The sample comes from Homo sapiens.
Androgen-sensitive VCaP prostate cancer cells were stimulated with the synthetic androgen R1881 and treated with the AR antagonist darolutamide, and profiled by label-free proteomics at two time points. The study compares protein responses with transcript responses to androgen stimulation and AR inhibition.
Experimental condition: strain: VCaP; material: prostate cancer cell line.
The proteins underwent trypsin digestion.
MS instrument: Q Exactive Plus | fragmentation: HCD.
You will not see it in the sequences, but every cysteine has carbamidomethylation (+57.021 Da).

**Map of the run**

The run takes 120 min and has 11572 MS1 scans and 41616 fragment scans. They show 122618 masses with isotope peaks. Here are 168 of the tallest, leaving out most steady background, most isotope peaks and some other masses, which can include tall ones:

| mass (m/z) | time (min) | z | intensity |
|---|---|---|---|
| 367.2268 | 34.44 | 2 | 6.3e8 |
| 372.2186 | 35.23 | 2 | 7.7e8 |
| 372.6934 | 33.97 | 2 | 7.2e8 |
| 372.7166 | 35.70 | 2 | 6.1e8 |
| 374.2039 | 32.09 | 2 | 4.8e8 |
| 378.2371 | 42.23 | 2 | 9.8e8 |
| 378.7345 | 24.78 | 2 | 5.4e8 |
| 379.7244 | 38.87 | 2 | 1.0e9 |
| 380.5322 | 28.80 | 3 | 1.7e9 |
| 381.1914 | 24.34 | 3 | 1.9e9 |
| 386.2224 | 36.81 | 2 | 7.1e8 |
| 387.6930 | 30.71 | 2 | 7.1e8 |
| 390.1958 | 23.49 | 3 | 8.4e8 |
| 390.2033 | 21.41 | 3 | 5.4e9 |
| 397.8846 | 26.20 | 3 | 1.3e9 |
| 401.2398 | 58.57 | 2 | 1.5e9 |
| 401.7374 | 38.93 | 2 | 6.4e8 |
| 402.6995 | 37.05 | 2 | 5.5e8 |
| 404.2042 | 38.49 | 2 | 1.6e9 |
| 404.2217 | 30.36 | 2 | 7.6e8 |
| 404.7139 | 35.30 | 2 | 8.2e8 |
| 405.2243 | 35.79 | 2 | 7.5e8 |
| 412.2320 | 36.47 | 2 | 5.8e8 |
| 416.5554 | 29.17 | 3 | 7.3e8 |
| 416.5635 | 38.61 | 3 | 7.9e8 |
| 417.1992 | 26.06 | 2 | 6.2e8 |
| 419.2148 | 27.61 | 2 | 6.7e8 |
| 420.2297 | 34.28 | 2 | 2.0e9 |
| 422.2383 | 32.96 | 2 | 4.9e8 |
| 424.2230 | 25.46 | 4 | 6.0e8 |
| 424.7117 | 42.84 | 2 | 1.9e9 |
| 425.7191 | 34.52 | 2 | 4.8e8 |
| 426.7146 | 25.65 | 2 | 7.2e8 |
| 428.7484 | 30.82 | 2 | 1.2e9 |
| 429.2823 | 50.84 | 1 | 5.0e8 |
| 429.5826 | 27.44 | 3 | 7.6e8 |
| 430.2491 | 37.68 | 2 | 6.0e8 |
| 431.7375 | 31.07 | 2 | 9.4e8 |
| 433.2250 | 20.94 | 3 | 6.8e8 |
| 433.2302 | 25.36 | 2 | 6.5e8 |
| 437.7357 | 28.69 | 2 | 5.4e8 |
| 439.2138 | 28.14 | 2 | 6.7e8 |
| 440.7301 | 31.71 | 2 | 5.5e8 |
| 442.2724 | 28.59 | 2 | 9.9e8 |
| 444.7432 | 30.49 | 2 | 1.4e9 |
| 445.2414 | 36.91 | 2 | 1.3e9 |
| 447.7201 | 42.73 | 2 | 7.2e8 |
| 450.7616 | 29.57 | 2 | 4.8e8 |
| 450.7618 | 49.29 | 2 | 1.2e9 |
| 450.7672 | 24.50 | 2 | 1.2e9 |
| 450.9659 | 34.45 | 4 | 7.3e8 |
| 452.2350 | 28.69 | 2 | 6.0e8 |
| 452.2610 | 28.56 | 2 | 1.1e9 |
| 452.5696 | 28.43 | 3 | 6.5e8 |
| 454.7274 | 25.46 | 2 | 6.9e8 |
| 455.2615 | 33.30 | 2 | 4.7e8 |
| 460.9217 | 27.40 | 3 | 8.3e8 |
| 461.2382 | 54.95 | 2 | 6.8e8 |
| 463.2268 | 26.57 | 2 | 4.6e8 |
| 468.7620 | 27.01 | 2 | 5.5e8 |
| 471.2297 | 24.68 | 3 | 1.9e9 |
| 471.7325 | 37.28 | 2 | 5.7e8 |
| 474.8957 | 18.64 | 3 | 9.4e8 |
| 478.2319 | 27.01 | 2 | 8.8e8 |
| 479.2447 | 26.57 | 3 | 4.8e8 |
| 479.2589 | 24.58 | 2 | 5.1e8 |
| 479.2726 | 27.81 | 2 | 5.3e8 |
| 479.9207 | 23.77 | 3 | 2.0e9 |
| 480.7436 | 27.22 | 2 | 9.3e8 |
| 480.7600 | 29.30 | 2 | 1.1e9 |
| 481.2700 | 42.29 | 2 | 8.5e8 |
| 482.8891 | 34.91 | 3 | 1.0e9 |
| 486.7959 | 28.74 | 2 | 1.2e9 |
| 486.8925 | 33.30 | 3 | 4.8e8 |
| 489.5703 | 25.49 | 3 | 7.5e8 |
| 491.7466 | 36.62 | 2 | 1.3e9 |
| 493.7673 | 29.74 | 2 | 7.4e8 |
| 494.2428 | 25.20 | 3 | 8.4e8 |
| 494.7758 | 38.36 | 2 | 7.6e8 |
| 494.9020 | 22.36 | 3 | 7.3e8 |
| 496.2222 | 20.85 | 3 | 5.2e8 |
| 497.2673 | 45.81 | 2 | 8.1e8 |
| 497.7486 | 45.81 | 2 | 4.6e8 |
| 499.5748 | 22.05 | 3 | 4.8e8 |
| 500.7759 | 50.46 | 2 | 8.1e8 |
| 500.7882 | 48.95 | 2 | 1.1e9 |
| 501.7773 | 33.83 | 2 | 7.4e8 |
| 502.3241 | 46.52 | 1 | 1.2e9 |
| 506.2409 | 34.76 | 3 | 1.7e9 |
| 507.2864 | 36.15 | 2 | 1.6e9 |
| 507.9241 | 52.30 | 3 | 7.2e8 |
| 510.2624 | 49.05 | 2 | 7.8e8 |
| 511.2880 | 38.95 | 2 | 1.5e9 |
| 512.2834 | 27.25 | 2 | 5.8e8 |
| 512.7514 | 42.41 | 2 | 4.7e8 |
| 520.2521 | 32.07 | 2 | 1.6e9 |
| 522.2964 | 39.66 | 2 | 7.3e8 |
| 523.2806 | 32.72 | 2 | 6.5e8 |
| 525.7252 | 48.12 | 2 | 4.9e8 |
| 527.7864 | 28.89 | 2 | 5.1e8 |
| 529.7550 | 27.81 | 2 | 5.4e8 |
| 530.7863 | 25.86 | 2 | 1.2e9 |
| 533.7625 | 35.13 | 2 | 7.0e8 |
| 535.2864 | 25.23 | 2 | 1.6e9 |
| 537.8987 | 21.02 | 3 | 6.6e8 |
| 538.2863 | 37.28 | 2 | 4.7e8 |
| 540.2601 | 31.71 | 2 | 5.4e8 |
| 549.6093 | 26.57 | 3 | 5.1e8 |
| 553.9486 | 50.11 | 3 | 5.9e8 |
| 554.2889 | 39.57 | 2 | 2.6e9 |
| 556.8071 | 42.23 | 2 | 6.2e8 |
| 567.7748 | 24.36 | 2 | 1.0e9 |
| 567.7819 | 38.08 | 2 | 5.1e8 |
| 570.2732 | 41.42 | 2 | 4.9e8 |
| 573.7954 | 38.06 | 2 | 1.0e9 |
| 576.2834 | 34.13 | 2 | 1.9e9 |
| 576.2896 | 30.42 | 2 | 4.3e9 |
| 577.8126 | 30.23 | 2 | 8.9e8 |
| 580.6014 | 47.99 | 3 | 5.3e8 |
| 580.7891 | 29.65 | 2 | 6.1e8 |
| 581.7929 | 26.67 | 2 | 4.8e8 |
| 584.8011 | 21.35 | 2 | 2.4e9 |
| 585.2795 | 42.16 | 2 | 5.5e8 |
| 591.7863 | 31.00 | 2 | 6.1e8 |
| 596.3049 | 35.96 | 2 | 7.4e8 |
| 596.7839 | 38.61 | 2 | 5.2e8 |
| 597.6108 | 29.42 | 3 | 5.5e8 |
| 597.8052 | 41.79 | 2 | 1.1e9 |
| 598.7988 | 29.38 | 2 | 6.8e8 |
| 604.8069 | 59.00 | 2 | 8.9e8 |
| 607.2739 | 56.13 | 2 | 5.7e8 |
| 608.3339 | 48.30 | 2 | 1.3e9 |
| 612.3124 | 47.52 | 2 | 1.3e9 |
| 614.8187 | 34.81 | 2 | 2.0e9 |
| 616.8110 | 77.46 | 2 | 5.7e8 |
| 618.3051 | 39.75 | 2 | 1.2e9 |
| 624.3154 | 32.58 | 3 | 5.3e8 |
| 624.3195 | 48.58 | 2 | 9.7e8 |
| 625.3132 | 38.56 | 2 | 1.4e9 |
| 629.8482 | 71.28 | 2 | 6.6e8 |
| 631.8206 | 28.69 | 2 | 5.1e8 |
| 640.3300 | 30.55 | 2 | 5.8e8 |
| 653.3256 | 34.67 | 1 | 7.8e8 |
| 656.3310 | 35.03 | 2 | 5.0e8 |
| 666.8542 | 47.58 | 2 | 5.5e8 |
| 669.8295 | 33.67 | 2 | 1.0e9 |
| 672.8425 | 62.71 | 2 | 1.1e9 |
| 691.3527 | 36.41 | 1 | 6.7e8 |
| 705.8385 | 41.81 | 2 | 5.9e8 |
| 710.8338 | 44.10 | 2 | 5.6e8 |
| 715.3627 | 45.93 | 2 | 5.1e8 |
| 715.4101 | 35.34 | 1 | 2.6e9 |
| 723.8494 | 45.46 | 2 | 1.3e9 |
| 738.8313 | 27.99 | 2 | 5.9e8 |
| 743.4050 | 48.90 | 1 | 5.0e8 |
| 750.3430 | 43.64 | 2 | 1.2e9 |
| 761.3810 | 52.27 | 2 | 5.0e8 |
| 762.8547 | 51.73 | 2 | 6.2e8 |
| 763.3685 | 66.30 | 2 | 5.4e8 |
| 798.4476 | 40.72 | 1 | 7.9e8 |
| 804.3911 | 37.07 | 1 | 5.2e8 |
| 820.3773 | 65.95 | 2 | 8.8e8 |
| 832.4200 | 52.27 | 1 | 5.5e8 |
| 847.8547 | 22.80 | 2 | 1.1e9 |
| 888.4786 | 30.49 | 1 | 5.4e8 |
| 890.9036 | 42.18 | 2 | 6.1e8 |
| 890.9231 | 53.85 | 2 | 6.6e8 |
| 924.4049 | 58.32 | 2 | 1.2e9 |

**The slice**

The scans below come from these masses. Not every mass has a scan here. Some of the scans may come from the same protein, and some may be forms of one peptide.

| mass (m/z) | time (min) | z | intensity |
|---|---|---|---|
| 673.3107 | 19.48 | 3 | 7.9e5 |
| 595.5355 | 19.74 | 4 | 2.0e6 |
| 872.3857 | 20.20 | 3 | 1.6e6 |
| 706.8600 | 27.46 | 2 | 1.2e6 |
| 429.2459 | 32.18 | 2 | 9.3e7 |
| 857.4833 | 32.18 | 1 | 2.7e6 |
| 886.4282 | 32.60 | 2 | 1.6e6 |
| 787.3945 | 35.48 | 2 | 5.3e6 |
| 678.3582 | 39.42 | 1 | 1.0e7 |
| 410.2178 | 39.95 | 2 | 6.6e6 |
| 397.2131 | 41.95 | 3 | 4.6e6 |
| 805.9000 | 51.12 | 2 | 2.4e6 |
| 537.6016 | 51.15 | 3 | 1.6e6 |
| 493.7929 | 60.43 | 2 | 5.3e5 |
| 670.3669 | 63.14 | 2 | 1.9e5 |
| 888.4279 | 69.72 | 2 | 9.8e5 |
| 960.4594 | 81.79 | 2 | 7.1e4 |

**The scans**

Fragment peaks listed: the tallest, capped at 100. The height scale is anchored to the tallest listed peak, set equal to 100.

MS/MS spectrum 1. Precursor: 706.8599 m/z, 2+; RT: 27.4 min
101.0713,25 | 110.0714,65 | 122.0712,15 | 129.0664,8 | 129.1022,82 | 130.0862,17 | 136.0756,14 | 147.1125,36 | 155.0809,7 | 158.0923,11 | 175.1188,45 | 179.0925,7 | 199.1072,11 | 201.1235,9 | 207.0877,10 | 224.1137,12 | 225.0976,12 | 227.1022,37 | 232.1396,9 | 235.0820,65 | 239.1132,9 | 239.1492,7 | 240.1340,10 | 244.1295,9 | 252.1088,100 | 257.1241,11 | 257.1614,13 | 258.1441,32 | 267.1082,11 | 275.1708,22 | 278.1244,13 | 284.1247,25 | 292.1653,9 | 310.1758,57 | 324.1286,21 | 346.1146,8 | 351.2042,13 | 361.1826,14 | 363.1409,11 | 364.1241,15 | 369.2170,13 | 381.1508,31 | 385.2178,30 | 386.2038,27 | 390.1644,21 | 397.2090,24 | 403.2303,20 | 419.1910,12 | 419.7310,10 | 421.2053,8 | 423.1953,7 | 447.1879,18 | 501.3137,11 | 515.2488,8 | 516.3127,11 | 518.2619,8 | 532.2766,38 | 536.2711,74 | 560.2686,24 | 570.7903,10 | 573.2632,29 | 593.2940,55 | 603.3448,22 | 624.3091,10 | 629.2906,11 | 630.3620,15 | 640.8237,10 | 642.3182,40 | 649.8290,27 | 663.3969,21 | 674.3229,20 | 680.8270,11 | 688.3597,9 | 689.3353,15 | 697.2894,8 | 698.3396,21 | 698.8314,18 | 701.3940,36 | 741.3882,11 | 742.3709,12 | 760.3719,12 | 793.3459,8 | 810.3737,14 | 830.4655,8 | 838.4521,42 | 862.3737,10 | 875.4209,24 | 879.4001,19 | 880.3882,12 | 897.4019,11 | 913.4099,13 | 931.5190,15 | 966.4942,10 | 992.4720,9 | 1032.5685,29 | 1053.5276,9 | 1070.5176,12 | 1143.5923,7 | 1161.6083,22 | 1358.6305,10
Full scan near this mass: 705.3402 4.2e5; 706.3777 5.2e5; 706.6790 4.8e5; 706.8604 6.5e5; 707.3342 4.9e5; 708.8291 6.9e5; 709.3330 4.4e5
Interpreted peaks: 101.07: imm(Q), 110.07: imm(H), 129.10: y1-H2O+, 130.09: y1-NH3+, 147.11: y1+, 224.11: a2+, 235.08: b2-NH3+, 252.11: b2+, 257.16: y2-H2O+, 258.14: y2-NH3+, 275.17: y2+, 363.14: b3-H2O+, 364.12: b3-NH3+, 381.15: b3+, 385.22: y3-H2O+, 386.20: y3-NH3+, 403.23: y3+, 516.31: y4+, 603.34: y5+, 697.29: b6+, 698.34: precursor-NH3++, 793.35: b7-NH3+, 810.37: b7+, 830.47: y7+, 879.40: b8-H2O+, 897.40: b8+, 931.52: y8+, 992.47: b9-H2O+, 1032.57: y9+, 1143.59: y10-H2O+, 1161.61: y10+
Candidate: NHETTNLSIQQK (99%)
Source protein: Sentrin-specific protease 6 (SENP6, Q9GZR1)

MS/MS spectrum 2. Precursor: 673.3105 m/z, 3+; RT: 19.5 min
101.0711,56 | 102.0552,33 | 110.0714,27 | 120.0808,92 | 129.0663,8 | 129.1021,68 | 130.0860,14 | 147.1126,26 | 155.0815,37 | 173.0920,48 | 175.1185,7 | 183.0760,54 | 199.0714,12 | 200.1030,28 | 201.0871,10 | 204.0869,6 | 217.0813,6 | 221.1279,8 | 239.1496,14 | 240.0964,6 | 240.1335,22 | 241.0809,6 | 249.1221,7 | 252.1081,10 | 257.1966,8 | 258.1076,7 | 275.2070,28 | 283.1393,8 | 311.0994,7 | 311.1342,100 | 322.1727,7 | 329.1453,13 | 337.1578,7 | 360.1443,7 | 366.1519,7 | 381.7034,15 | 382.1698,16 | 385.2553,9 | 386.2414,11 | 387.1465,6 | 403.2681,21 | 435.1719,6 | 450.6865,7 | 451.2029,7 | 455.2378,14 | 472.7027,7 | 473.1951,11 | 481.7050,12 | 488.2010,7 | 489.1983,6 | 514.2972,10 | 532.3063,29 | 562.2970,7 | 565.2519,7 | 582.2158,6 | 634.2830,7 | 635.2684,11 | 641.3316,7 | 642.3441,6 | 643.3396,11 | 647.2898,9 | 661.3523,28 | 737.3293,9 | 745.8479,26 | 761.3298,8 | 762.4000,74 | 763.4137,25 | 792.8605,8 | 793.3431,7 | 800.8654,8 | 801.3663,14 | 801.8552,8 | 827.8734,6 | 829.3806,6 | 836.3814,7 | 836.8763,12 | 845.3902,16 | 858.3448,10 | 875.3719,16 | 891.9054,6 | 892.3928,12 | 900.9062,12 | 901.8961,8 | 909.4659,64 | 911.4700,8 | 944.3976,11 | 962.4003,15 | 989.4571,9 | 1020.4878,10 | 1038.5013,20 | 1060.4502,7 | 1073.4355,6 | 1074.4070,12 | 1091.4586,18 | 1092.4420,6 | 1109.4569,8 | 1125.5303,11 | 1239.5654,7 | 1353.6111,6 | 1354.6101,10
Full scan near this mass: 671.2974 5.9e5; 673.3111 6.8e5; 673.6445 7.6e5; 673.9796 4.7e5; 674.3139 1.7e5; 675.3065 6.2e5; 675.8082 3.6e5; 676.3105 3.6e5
Interpreted peaks: 101.07: imm(Q), 102.06: a1+, 110.07: imm(H), 120.08: imm(F), 129.10: y1-H2O+, 130.09: y1-NH3+, 147.11: y1+, 173.09: a2+, 183.08: b2-H2O+, 199.07: int(SE-H2O), 200.10: int(AQ), 201.09: b2+, 217.08: int(SE), 221.13: int(FT-CO), 240.10: int(EQ-H2O), 249.12: int(FT), 252.11: int(HN), 257.20: y2-H2O+, 258.11: int(EQ), 275.21: y2+, 311.13: b3-H2O+, 322.17: y5-H2O++, 329.15: b3+, 366.15: int(HNN), 381.70: y6++, 382.17: b4-H2O+, 385.26: y3-H2O+, 386.24: y3-NH3+, 403.27: y3+, 451.20: int(AQHN), 455.24: y7++, 481.71: b9-H2O++, 488.20: int(TEEQ), 514.30: y4-H2O+, 532.31: y4+, 643.34: y5-H2O+, 647.29: b6-H2O+, 661.35: y5+, 737.33: y12-NH3++, 745.85: y12++, 761.33: b7-H2O+, 762.40: y6+, 800.87: y13-H2O++, 801.37: y13-NH3++, 836.38: y14-H2O++, 836.88: y14-NH3++, 845.39: y14++, 875.37: b8-H2O+, 900.91: y15-NH3++, 909.47: y7+, 962.40: b9-H2O+, 1020.49: y8-H2O+, 1038.50: y8+, 1091.46: b10-H2O+, 1092.44: b10-NH3+, 1109.46: b10+, 1125.53: y9+, 1239.57: y10+, 1353.61: y11+
Candidate: EAQAQHNNSEFTEEQKK (99%)
Source protein: Axin interactor, dorsalization-associated protein (AIDA, Q96BJ3)

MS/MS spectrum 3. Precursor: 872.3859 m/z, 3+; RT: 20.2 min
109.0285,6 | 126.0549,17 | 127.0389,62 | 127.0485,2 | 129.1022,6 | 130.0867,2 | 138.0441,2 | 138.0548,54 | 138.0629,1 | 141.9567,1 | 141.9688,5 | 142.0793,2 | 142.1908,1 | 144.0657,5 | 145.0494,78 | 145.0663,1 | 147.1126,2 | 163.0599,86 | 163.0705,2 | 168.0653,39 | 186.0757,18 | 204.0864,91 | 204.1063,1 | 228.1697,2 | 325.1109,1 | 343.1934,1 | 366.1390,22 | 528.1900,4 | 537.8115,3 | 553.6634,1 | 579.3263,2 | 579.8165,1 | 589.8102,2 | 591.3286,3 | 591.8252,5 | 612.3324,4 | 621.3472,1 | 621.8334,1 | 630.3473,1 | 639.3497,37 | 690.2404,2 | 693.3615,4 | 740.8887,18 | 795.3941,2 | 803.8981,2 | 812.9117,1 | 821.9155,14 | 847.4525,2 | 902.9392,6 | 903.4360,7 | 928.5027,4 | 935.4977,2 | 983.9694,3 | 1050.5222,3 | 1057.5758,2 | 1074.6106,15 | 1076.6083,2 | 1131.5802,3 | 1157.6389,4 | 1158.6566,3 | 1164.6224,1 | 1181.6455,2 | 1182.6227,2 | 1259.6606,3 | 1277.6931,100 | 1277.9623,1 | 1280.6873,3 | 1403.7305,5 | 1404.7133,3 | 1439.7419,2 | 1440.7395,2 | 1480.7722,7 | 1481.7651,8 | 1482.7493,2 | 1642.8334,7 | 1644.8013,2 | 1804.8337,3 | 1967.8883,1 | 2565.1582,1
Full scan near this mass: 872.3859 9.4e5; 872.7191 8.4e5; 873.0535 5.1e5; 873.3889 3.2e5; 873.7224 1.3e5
Interpreted peaks: no assignments
Candidate: no peptide assigned

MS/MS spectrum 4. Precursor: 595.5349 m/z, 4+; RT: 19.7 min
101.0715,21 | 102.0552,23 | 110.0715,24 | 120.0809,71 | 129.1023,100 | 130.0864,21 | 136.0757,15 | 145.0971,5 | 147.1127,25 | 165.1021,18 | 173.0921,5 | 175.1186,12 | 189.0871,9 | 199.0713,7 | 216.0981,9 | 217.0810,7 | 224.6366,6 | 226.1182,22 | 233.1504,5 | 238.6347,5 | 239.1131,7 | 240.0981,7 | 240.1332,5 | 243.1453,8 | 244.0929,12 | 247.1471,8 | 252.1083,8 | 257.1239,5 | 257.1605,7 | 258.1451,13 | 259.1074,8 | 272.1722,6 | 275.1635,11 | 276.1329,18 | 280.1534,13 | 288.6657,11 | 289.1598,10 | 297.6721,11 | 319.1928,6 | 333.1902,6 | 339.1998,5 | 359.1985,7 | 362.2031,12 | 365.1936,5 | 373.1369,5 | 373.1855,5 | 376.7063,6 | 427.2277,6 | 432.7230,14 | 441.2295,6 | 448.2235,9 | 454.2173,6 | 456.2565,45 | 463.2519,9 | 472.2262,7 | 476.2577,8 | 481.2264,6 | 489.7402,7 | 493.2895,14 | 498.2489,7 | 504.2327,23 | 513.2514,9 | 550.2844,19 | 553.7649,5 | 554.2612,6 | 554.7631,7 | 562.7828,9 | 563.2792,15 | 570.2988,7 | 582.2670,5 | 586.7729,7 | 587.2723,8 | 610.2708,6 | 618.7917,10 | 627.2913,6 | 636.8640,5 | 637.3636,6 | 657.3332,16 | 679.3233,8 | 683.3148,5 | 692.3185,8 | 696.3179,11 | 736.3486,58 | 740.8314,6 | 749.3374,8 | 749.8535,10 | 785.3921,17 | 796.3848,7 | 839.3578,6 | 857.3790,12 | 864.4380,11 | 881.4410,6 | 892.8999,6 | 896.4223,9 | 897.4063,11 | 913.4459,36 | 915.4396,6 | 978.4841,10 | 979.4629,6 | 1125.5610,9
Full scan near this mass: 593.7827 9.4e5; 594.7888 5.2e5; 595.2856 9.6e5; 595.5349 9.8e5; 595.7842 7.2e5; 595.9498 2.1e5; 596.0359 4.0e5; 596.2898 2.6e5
Interpreted peaks: 101.07: imm(Q), 102.06: imm(E), 110.07: imm(H), 120.08: imm(F), 129.10: y1-H2O+, 130.09: y1-NH3+, 147.11: y1+, 165.10: b4+++, 173.09: y3-NH3++, 189.09: int(ST), 199.07: int(SE-H2O), 216.10: int(SQ), 217.08: int(SE), 238.63: b4-NH3++, 239.11: int(HT), 243.15: int(NK), 244.09: int(EN), 247.15: b4++, 252.11: int(NH), 257.16: y2-H2O+, 258.15: y2-NH3+, 288.67: b5-H2O++, 289.16: b5-NH3++, 297.67: b5++, 333.19: b6++, 339.20: b3-NH3+, 362.20: y3+, 365.19: int(INH), 373.14: int(ENE), 376.71: b7++, 432.72: y8++, 441.23: b8++, 463.25: y4+, 476.26: b4-NH3+, 481.23: y9-NH3++, 489.74: y9++, 493.29: b4+, 498.25: b9++, 550.28: y5+, 553.76: b10-H2O++, 554.26: b10-NH3++, 554.76: y10-NH3++, 563.28: y10++, 618.79: y11-H2O++, 627.29: b11++, 679.32: y6+, 683.31: y12-H2O++, 692.32: y12++, 736.35: y7+, 740.83: y13-NH3++, 749.34: y13++, 857.38: y15++, 864.44: y8+, 881.44: b8+, 892.90: y16++, 978.48: y9+, 1125.56: y10+
Candidate: KINHTASENEEFNKGESTSQK at M+1 (98%)
Source protein: Sentrin-specific protease 6 (SENP6, Q9GZR1)

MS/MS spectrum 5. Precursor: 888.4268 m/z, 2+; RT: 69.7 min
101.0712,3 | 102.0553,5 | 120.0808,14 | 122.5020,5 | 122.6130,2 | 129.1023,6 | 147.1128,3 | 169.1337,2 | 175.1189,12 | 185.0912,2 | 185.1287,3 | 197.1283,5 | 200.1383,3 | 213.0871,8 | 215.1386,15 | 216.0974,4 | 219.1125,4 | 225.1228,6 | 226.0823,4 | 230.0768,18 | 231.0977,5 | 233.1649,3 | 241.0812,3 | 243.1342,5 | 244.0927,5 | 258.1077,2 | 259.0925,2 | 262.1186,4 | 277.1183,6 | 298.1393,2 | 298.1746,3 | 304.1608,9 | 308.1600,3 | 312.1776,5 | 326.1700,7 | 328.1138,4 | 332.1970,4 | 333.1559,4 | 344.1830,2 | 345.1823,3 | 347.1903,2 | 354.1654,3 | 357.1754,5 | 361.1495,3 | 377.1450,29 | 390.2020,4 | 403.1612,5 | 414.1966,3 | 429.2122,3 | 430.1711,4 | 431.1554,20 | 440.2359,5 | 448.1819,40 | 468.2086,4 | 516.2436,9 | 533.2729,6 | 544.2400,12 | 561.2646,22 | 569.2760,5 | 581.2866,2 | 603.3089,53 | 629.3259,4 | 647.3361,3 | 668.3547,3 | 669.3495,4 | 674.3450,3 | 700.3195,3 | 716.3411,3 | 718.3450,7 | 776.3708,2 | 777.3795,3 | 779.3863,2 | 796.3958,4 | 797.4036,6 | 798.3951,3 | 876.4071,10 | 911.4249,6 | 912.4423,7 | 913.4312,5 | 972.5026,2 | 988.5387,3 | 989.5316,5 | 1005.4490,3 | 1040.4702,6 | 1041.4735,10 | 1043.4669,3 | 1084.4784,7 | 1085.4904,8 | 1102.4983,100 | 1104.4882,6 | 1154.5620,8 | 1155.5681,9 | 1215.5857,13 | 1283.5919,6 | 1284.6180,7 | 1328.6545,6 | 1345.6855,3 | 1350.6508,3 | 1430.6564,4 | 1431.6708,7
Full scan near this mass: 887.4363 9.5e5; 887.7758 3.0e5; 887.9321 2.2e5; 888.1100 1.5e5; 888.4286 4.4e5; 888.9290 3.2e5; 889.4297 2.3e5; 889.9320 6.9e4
Interpreted peaks: 102.06: imm(E), 120.08: imm(F), 175.12: y1+, 185.13: int(AL), 215.14: int(IE-CO), 219.11: int(FA), 225.12: int(IE-H2O), 230.08: b2+, 231.10: int(EE-CO), 241.08: int(EE-H2O), 243.13: int(IE), 259.09: int(EE), 262.12: int(NF), 304.16: y2+, 332.20: int(FAL), 333.16: int(NFA), 377.15: b3+, 430.17: b4-H2O+, 431.16: b4-NH3+, 448.18: b4+, 533.27: a5+, 544.24: b5-NH3+, 561.26: b5+, 603.31: y5+, 674.35: b6+, 700.32: y6-H2O+, 876.41: y8+, 1005.45: y9+, 1084.48: y10-H2O+, 1085.49: y10-H2O+ iso1, 1102.50: y10+, 1215.59: y11+, 1328.65: y12+
Candidate: DNFALIPEGTN[Deamidated]GIEER (99%)
Source protein: Dihydropyrimidinase-related protein 4 (DPYSL4, O14531)

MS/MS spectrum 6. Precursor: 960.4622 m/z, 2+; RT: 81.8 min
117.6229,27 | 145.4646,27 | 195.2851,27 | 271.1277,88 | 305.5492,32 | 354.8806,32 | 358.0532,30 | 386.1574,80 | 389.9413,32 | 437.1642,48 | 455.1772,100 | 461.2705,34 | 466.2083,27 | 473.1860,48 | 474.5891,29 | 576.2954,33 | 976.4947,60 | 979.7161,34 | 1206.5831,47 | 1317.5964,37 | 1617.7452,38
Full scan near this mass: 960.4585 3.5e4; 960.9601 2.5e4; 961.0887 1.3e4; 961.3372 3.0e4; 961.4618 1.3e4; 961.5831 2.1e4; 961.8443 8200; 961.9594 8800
Interpreted peaks: 271.13: b2+, 386.16: b3+, 455.18: b4-H2O+, 461.27: y4+, 473.19: b4+, 576.30: y5+, 976.49: y9+, 1206.58: y11+
Candidate: [Formyl]-ELDSLQTEAESLDNTVK (40%)
Source protein: Laminin subunit beta-1 (LAMB1, P07942), if the peptide is right

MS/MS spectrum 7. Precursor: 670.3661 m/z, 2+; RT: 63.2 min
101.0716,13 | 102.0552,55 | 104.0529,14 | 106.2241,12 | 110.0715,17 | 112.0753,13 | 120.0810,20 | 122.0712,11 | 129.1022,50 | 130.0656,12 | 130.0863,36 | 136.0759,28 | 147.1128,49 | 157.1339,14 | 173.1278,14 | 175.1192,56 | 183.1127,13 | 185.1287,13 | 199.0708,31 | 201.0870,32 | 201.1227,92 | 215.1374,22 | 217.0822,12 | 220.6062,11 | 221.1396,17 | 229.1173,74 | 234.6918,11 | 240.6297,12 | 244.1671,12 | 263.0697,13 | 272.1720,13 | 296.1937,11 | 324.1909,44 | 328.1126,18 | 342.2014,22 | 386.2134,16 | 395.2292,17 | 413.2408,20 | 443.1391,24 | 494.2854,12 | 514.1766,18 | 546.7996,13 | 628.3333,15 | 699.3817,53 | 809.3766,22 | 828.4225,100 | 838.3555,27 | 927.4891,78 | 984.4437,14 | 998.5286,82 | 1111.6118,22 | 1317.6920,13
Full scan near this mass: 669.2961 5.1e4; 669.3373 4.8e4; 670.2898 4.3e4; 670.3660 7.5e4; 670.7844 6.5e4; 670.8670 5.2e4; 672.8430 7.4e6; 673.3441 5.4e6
Interpreted peaks: 102.06: a1+, 157.13: int(LA-CO), 175.12: y1+, 185.13: int(LA), 201.09: int(EA), 201.12: a2+, 229.12: b2+, 272.17: y2+, 324.19: b3-H2O+, 342.20: b3+, 386.21: y4+, 395.23: b4-H2O+, 413.24: b4+, 699.38: y7+, 828.42: y8+, 927.49: y9+, 998.53: y10+, 1111.61: y11+
Candidate: EVLAVEAELGGPR (99%)
Source protein: Required for excision 1-B domain-containing protein (REX1BD, Q96EN9)

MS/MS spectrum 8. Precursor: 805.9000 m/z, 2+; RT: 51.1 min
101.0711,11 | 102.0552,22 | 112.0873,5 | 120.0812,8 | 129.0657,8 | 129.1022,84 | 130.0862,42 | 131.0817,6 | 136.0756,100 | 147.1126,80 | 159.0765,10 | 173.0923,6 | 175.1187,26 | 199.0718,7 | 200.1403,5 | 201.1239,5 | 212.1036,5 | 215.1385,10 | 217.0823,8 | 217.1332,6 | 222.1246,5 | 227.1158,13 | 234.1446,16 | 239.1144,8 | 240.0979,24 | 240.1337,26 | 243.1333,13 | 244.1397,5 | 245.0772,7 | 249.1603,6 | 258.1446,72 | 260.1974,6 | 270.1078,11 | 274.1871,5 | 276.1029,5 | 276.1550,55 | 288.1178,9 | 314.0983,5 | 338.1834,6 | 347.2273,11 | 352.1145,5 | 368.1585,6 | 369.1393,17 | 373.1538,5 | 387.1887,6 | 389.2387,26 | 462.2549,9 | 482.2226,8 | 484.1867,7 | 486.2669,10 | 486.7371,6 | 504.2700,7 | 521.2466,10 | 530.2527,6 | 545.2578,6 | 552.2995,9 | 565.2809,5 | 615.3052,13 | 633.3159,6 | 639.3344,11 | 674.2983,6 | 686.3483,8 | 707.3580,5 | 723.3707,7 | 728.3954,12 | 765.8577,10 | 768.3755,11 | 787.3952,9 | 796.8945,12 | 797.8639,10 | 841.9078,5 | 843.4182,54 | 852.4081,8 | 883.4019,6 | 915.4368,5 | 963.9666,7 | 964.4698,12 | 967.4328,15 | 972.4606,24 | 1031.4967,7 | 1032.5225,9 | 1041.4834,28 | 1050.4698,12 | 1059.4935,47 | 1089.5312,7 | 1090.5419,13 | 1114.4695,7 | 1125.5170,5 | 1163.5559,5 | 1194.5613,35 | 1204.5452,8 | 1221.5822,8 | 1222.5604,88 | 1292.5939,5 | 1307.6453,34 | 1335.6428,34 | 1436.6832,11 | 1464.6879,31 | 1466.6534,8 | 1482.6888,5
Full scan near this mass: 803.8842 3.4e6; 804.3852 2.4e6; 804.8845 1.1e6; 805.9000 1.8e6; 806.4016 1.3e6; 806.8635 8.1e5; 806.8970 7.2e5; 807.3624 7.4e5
Interpreted peaks: 102.06: imm(E), 112.09: imm(R-NH3), 129.10: y1-H2O+, 130.09: y1-NH3+, 136.08: imm(Y), 147.11: y1+, 199.07: int(ES-H2O), 215.14: int(LE-CO), 217.08: int(ES), 227.12: b2-NH3+, 243.13: int(LE), 244.14: b2+, 245.08: int(DE), 258.14: y2-H2O+, 276.16: y2+, 389.24: y3+, 486.27: b4+, 486.74: b8++, 521.25: b9-H2O++, 530.25: b9++, 552.30: y4+, 615.31: b5+, 639.33: y5+, 728.40: b6+, 768.38: y6+, 796.89: precursor-H2O++, 843.42: b7+, 883.40: y7+, 972.46: b8+, 1031.50: a9+, 1041.48: b9-H2O+, 1059.49: b9+, 1194.56: a10+, 1204.55: b10-H2O+, 1222.56: b10+, 1307.65: a11+, 1335.64: b11+, 1436.68: a12+, 1464.69: b12+
Candidate: SRLEELDESYIEK (99%)
Source protein: Exportin-6 (XPO6, Q96QU8)

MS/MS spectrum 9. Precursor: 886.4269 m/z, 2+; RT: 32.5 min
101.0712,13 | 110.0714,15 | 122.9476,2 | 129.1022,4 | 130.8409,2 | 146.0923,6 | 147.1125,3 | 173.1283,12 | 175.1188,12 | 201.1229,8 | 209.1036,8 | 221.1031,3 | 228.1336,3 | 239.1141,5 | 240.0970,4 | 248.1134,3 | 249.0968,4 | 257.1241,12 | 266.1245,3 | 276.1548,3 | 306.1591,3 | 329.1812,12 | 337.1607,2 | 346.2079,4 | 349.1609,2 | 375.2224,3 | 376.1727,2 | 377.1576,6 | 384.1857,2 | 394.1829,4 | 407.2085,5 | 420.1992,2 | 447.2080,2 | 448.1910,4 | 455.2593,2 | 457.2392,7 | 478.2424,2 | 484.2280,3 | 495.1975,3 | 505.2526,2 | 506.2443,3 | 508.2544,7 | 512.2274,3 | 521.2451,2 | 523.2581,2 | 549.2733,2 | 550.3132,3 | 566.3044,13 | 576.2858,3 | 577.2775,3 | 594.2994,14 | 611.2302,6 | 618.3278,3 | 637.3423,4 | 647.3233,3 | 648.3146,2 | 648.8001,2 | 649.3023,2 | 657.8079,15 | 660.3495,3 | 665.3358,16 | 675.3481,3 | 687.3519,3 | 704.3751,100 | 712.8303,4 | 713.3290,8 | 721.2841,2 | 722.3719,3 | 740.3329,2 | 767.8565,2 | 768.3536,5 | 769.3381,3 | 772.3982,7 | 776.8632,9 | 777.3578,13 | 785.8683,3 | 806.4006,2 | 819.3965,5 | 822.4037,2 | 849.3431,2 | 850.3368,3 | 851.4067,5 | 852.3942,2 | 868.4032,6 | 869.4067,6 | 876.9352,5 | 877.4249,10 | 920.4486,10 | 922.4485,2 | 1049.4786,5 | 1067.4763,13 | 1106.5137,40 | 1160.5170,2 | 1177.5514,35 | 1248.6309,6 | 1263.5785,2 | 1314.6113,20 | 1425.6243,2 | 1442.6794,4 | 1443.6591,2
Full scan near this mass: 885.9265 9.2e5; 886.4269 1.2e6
Interpreted peaks: no assignments
Candidate: unknown

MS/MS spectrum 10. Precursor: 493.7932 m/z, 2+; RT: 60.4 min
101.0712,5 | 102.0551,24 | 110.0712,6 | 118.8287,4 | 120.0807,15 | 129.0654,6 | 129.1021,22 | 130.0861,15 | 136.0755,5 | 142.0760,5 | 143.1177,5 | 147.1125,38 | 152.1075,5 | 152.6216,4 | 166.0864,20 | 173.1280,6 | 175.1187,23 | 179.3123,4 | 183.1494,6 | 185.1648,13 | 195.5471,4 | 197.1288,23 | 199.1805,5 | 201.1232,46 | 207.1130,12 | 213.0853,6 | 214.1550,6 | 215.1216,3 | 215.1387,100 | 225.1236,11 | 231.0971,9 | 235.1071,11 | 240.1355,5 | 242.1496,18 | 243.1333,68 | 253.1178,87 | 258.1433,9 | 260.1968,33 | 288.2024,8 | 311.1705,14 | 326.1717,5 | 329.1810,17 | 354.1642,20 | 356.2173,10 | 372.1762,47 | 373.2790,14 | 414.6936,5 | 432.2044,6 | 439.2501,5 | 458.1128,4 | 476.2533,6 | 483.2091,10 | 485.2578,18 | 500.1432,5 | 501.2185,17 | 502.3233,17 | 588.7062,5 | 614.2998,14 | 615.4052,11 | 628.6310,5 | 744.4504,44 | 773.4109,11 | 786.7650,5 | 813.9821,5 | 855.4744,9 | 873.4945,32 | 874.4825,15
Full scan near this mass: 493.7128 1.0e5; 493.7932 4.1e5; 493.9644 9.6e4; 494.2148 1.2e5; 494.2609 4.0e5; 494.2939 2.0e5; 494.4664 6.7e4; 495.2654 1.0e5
Interpreted peaks: 102.06: imm(E), 129.10: y1-H2O+, 130.09: y1-NH3+, 147.11: y1+, 215.14: a2+, 225.12: b2-H2O+, 243.13: b2+, 260.20: y2+, 354.16: b3-H2O+, 356.22: int(IEI), 372.18: b3+, 373.28: y3+, 485.26: b4+, 501.22: int(EEIE), 502.32: y4+, 614.30: b5+, 615.41: y5+, 744.45: y6+, 855.47: y7-H2O+, 873.49: y7+
Candidate: LEEIEIIK (99%)
Source protein: NFX1-type zinc finger-containing protein 1 (ZNFX1, Q9P2E3)

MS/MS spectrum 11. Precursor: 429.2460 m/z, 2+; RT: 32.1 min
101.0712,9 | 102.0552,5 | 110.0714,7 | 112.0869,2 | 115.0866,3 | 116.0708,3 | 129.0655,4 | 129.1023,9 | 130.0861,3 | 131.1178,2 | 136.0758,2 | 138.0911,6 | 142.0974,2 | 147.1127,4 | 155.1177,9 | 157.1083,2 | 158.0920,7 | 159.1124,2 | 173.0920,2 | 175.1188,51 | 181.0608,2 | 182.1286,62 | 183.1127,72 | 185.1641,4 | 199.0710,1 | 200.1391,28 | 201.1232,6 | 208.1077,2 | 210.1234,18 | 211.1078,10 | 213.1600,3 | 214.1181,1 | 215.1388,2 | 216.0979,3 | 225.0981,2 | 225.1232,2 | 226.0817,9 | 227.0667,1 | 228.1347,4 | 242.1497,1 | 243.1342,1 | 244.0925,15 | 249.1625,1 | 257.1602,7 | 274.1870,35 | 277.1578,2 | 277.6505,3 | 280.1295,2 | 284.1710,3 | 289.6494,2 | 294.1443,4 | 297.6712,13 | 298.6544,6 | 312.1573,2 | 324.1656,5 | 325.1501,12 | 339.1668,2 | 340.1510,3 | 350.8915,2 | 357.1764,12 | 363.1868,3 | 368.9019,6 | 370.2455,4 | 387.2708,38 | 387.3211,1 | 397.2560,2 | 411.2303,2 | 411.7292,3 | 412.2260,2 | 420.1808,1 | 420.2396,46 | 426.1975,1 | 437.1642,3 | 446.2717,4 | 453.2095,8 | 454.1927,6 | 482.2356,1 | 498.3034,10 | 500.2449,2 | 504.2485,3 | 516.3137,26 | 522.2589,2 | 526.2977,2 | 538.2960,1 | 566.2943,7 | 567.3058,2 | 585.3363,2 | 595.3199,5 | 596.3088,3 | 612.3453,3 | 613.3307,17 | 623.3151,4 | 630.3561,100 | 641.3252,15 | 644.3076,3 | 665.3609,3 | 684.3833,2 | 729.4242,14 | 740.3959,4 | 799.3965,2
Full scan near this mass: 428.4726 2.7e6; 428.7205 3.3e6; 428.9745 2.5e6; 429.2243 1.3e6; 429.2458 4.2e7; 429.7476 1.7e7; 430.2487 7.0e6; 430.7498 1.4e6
Interpreted peaks: 101.07: a1+, 102.06: imm(E), 112.09: imm(R-NH3), 157.11: y1-H2O+, 158.09: y1-NH3+, 175.12: y1+, 185.16: int(LV-CO), 200.14: a2+, 210.12: b2-H2O+, 211.11: b2-NH3+, 213.16: int(LV), 214.12: int(VN), 215.14: int(EL-CO), 216.10: int(NE-CO), 225.12: int(EL-H2O), 226.08: int(NE-H2O), 228.13: b2+, 243.13: int(EL), 244.09: int(NE), 257.16: y2-NH3+, 274.19: y2+, 324.17: b3-H2O+, 325.15: b3-NH3+, 339.17: int(NEL-H2O), 357.18: int(NEL), 370.25: y3-NH3+, 387.27: y3+, 420.24: precursor-H2O++, 453.21: b4-H2O+, 454.19: b4-NH3+, 498.30: y4-H2O+, 516.31: y4+, 566.29: b5-H2O+, 612.35: y5-H2O+, 613.33: y5-NH3+, 630.36: y5+, 665.36: b6-H2O+, 729.42: y6+
Candidate: QVNELVR (99%)
Source protein: Platelet-activating factor acetylhydrolase IB subunit alpha1 (PAFAH1B3, Q15102)

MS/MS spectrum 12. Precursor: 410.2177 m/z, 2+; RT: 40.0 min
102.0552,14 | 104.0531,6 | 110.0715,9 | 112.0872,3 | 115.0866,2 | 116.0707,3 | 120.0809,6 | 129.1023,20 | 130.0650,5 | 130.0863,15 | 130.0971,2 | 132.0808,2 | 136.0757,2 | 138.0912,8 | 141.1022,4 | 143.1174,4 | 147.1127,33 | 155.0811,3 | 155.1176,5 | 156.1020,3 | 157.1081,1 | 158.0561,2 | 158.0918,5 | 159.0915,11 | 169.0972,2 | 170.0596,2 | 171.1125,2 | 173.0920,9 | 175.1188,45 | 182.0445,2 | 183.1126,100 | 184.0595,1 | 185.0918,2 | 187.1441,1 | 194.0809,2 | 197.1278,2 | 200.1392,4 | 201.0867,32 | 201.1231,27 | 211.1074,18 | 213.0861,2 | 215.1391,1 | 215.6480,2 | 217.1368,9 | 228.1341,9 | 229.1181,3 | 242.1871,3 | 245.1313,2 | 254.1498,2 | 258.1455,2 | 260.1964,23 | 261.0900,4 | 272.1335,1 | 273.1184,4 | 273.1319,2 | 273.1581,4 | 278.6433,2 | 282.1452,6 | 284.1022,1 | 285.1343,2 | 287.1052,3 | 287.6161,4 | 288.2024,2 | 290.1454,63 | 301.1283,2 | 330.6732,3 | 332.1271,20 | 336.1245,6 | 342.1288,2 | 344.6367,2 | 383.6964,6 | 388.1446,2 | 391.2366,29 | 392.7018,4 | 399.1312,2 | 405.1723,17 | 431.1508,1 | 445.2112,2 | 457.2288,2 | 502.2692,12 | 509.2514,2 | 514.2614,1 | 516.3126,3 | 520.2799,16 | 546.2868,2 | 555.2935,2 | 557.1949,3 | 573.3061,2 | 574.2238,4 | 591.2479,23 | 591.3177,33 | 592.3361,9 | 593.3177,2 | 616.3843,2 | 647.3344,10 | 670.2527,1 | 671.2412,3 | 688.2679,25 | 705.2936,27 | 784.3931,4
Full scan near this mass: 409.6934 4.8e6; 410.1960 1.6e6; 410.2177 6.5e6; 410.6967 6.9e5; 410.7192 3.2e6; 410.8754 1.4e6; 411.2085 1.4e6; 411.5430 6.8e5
Interpreted peaks: 102.06: a1+, 104.05: imm(M), 129.10: y1-H2O+, 130.09: y1-NH3+, 147.11: y1+, 201.12: a2+, 211.11: b2-H2O+, 229.12: b2+, 242.19: y2-H2O+, 260.20: y2+, 282.15: b3-H2O+, 332.13: int(AEM), 391.24: y3+, 445.21: int(AEML), 502.27: y4-H2O+, 520.28: y4+, 573.31: y5-H2O+, 591.32: y5+
Candidate: EVAEMLK (99%)
Source protein: RNA exonuclease 4 (REXO4, Q9GZR2)

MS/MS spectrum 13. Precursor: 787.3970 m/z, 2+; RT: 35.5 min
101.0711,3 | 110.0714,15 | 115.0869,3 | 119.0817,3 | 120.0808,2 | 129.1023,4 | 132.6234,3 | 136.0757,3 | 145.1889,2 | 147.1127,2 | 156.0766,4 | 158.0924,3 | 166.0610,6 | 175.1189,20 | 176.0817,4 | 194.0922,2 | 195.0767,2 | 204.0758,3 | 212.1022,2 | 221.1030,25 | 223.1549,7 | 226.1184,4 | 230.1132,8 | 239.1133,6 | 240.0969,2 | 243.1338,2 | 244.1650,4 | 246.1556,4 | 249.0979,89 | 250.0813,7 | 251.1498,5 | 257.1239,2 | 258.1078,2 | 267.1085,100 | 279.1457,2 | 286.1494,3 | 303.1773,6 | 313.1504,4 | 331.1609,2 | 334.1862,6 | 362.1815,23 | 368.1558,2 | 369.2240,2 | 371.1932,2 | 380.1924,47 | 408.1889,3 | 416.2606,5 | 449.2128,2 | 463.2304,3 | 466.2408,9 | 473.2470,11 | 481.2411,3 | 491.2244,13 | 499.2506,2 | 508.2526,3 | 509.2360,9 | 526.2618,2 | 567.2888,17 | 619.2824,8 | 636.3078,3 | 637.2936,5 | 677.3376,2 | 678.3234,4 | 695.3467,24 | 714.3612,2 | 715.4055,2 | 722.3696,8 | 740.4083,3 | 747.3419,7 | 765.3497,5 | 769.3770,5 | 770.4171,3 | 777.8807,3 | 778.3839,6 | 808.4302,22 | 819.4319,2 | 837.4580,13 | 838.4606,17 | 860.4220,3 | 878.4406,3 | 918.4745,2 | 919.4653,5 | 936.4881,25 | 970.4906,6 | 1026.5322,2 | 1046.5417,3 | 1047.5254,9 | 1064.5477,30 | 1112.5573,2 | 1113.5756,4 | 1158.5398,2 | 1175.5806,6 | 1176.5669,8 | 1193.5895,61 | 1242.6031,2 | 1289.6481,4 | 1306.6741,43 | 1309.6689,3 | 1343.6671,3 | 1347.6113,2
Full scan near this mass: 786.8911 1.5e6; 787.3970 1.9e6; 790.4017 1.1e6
Interpreted peaks: no assignments
Candidate: unassigned

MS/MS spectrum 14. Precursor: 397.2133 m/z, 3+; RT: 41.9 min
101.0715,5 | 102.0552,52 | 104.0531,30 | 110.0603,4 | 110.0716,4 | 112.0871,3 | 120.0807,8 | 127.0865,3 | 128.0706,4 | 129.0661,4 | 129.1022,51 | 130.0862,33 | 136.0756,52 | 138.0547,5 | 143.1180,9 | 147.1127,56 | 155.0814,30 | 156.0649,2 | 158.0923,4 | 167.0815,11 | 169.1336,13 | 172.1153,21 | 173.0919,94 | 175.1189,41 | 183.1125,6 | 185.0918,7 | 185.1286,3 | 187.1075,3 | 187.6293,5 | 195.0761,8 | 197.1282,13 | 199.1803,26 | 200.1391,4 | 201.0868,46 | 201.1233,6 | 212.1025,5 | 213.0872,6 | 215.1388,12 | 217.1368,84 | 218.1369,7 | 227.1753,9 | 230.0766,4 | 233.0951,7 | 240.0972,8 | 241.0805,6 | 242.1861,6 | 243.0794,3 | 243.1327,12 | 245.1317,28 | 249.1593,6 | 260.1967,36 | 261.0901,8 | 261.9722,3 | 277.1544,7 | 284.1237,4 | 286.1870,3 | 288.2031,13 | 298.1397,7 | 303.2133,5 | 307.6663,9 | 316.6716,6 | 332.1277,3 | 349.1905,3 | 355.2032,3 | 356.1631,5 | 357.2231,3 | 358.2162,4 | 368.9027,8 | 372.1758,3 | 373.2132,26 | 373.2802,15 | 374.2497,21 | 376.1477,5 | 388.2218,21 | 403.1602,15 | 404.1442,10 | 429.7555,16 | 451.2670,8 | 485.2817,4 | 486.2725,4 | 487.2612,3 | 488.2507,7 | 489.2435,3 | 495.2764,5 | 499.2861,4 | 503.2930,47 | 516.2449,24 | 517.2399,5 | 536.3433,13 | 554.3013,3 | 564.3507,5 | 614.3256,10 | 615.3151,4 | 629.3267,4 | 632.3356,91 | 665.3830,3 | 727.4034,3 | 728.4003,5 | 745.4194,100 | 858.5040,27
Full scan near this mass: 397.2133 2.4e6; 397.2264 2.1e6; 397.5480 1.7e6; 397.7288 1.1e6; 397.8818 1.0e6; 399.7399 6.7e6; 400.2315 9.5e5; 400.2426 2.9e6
Interpreted peaks: 102.06: imm(E), 104.05: imm(M), 112.09: imm(R-NH3), 158.09: y1-NH3+, 173.09: a2+, 175.12: y1+, 187.63: y3++, 199.18: int(LL-CO), 200.14: int(AK), 201.09: b2+, 215.14: int(LE-CO), 217.14: int(ML-CO), 227.18: int(LL), 233.10: int(EM-CO), 243.08: int(EM-H2O), 243.13: int(LE), 245.13: int(ML), 261.09: int(EM), 286.19: y2-NH3+, 303.21: y2+, 307.67: y5-H2O++, 316.67: y5++, 332.13: b3+, 357.22: y3-NH3+, 358.22: int(MLL), 372.18: int(LEE), 373.21: y6++, 374.25: y3+, 429.76: y7++, 485.28: y4-H2O+, 487.26: int(EMLL), 495.28: y8++, 503.29: y4+, 614.33: y5-H2O+, 615.32: y5-NH3+, 632.34: y5+, 727.40: y6-H2O+, 728.40: y6-NH3+, 745.42: y6+, 858.50: y7+
Candidate: AEMLLEEAKR (99%)
Source protein: Laminin subunit beta-1 (LAMB1, P07942)

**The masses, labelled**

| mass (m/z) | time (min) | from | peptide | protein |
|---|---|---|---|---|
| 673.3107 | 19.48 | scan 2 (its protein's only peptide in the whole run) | EAQAQHNNSEFTEEQKK | AIDA (rests on one peptide) |
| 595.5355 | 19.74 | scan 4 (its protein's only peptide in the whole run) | KINHTASENEEFNKGESTSQK at M+1 | SENP6 (rests on one peptide) |
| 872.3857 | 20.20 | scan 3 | not assigned | - |
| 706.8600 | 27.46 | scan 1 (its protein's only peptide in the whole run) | NHETTNLSIQQK | SENP6 (rests on one peptide) |
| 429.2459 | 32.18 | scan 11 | QVNELVR | PAFAH1B3 |
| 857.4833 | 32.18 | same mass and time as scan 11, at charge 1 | QVNELVR | PAFAH1B3 |
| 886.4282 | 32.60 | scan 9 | not assigned | - |
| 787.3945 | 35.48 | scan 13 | not assigned | - |
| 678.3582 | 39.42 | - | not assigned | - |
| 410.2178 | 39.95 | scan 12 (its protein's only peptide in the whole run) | EVAEMLK | REXO4 (rests on one peptide) |
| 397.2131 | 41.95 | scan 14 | AEMLLEEAKR | LAMB1 |
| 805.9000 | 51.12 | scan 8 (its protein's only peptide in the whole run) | SRLEELDESYIEK | XPO6 (rests on one peptide) |
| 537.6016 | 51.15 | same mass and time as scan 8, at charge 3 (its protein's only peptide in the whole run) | SRLEELDESYIEK | XPO6 (rests on one peptide) |
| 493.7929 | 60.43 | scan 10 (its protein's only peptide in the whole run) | LEEIEIIK | ZNFX1 (rests on one peptide) |
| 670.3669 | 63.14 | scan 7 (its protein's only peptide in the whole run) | EVLAVEAELGGPR | REX1BD (rests on one peptide) |
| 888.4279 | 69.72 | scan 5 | DNFALIPEGTN[Deamidated]GIEER | DPYSL4 |
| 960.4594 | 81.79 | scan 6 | [Formyl]-ELDSLQTEAESLDNTVK (only a guess) | LAMB1, if the peptide is right |

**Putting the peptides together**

- Scans 1 and 4: 2 peptides of Sentrin-specific protease 6 (SENP6, Q9GZR1). These scans cover residues 725-736 and 863-883 of its 1112 residues.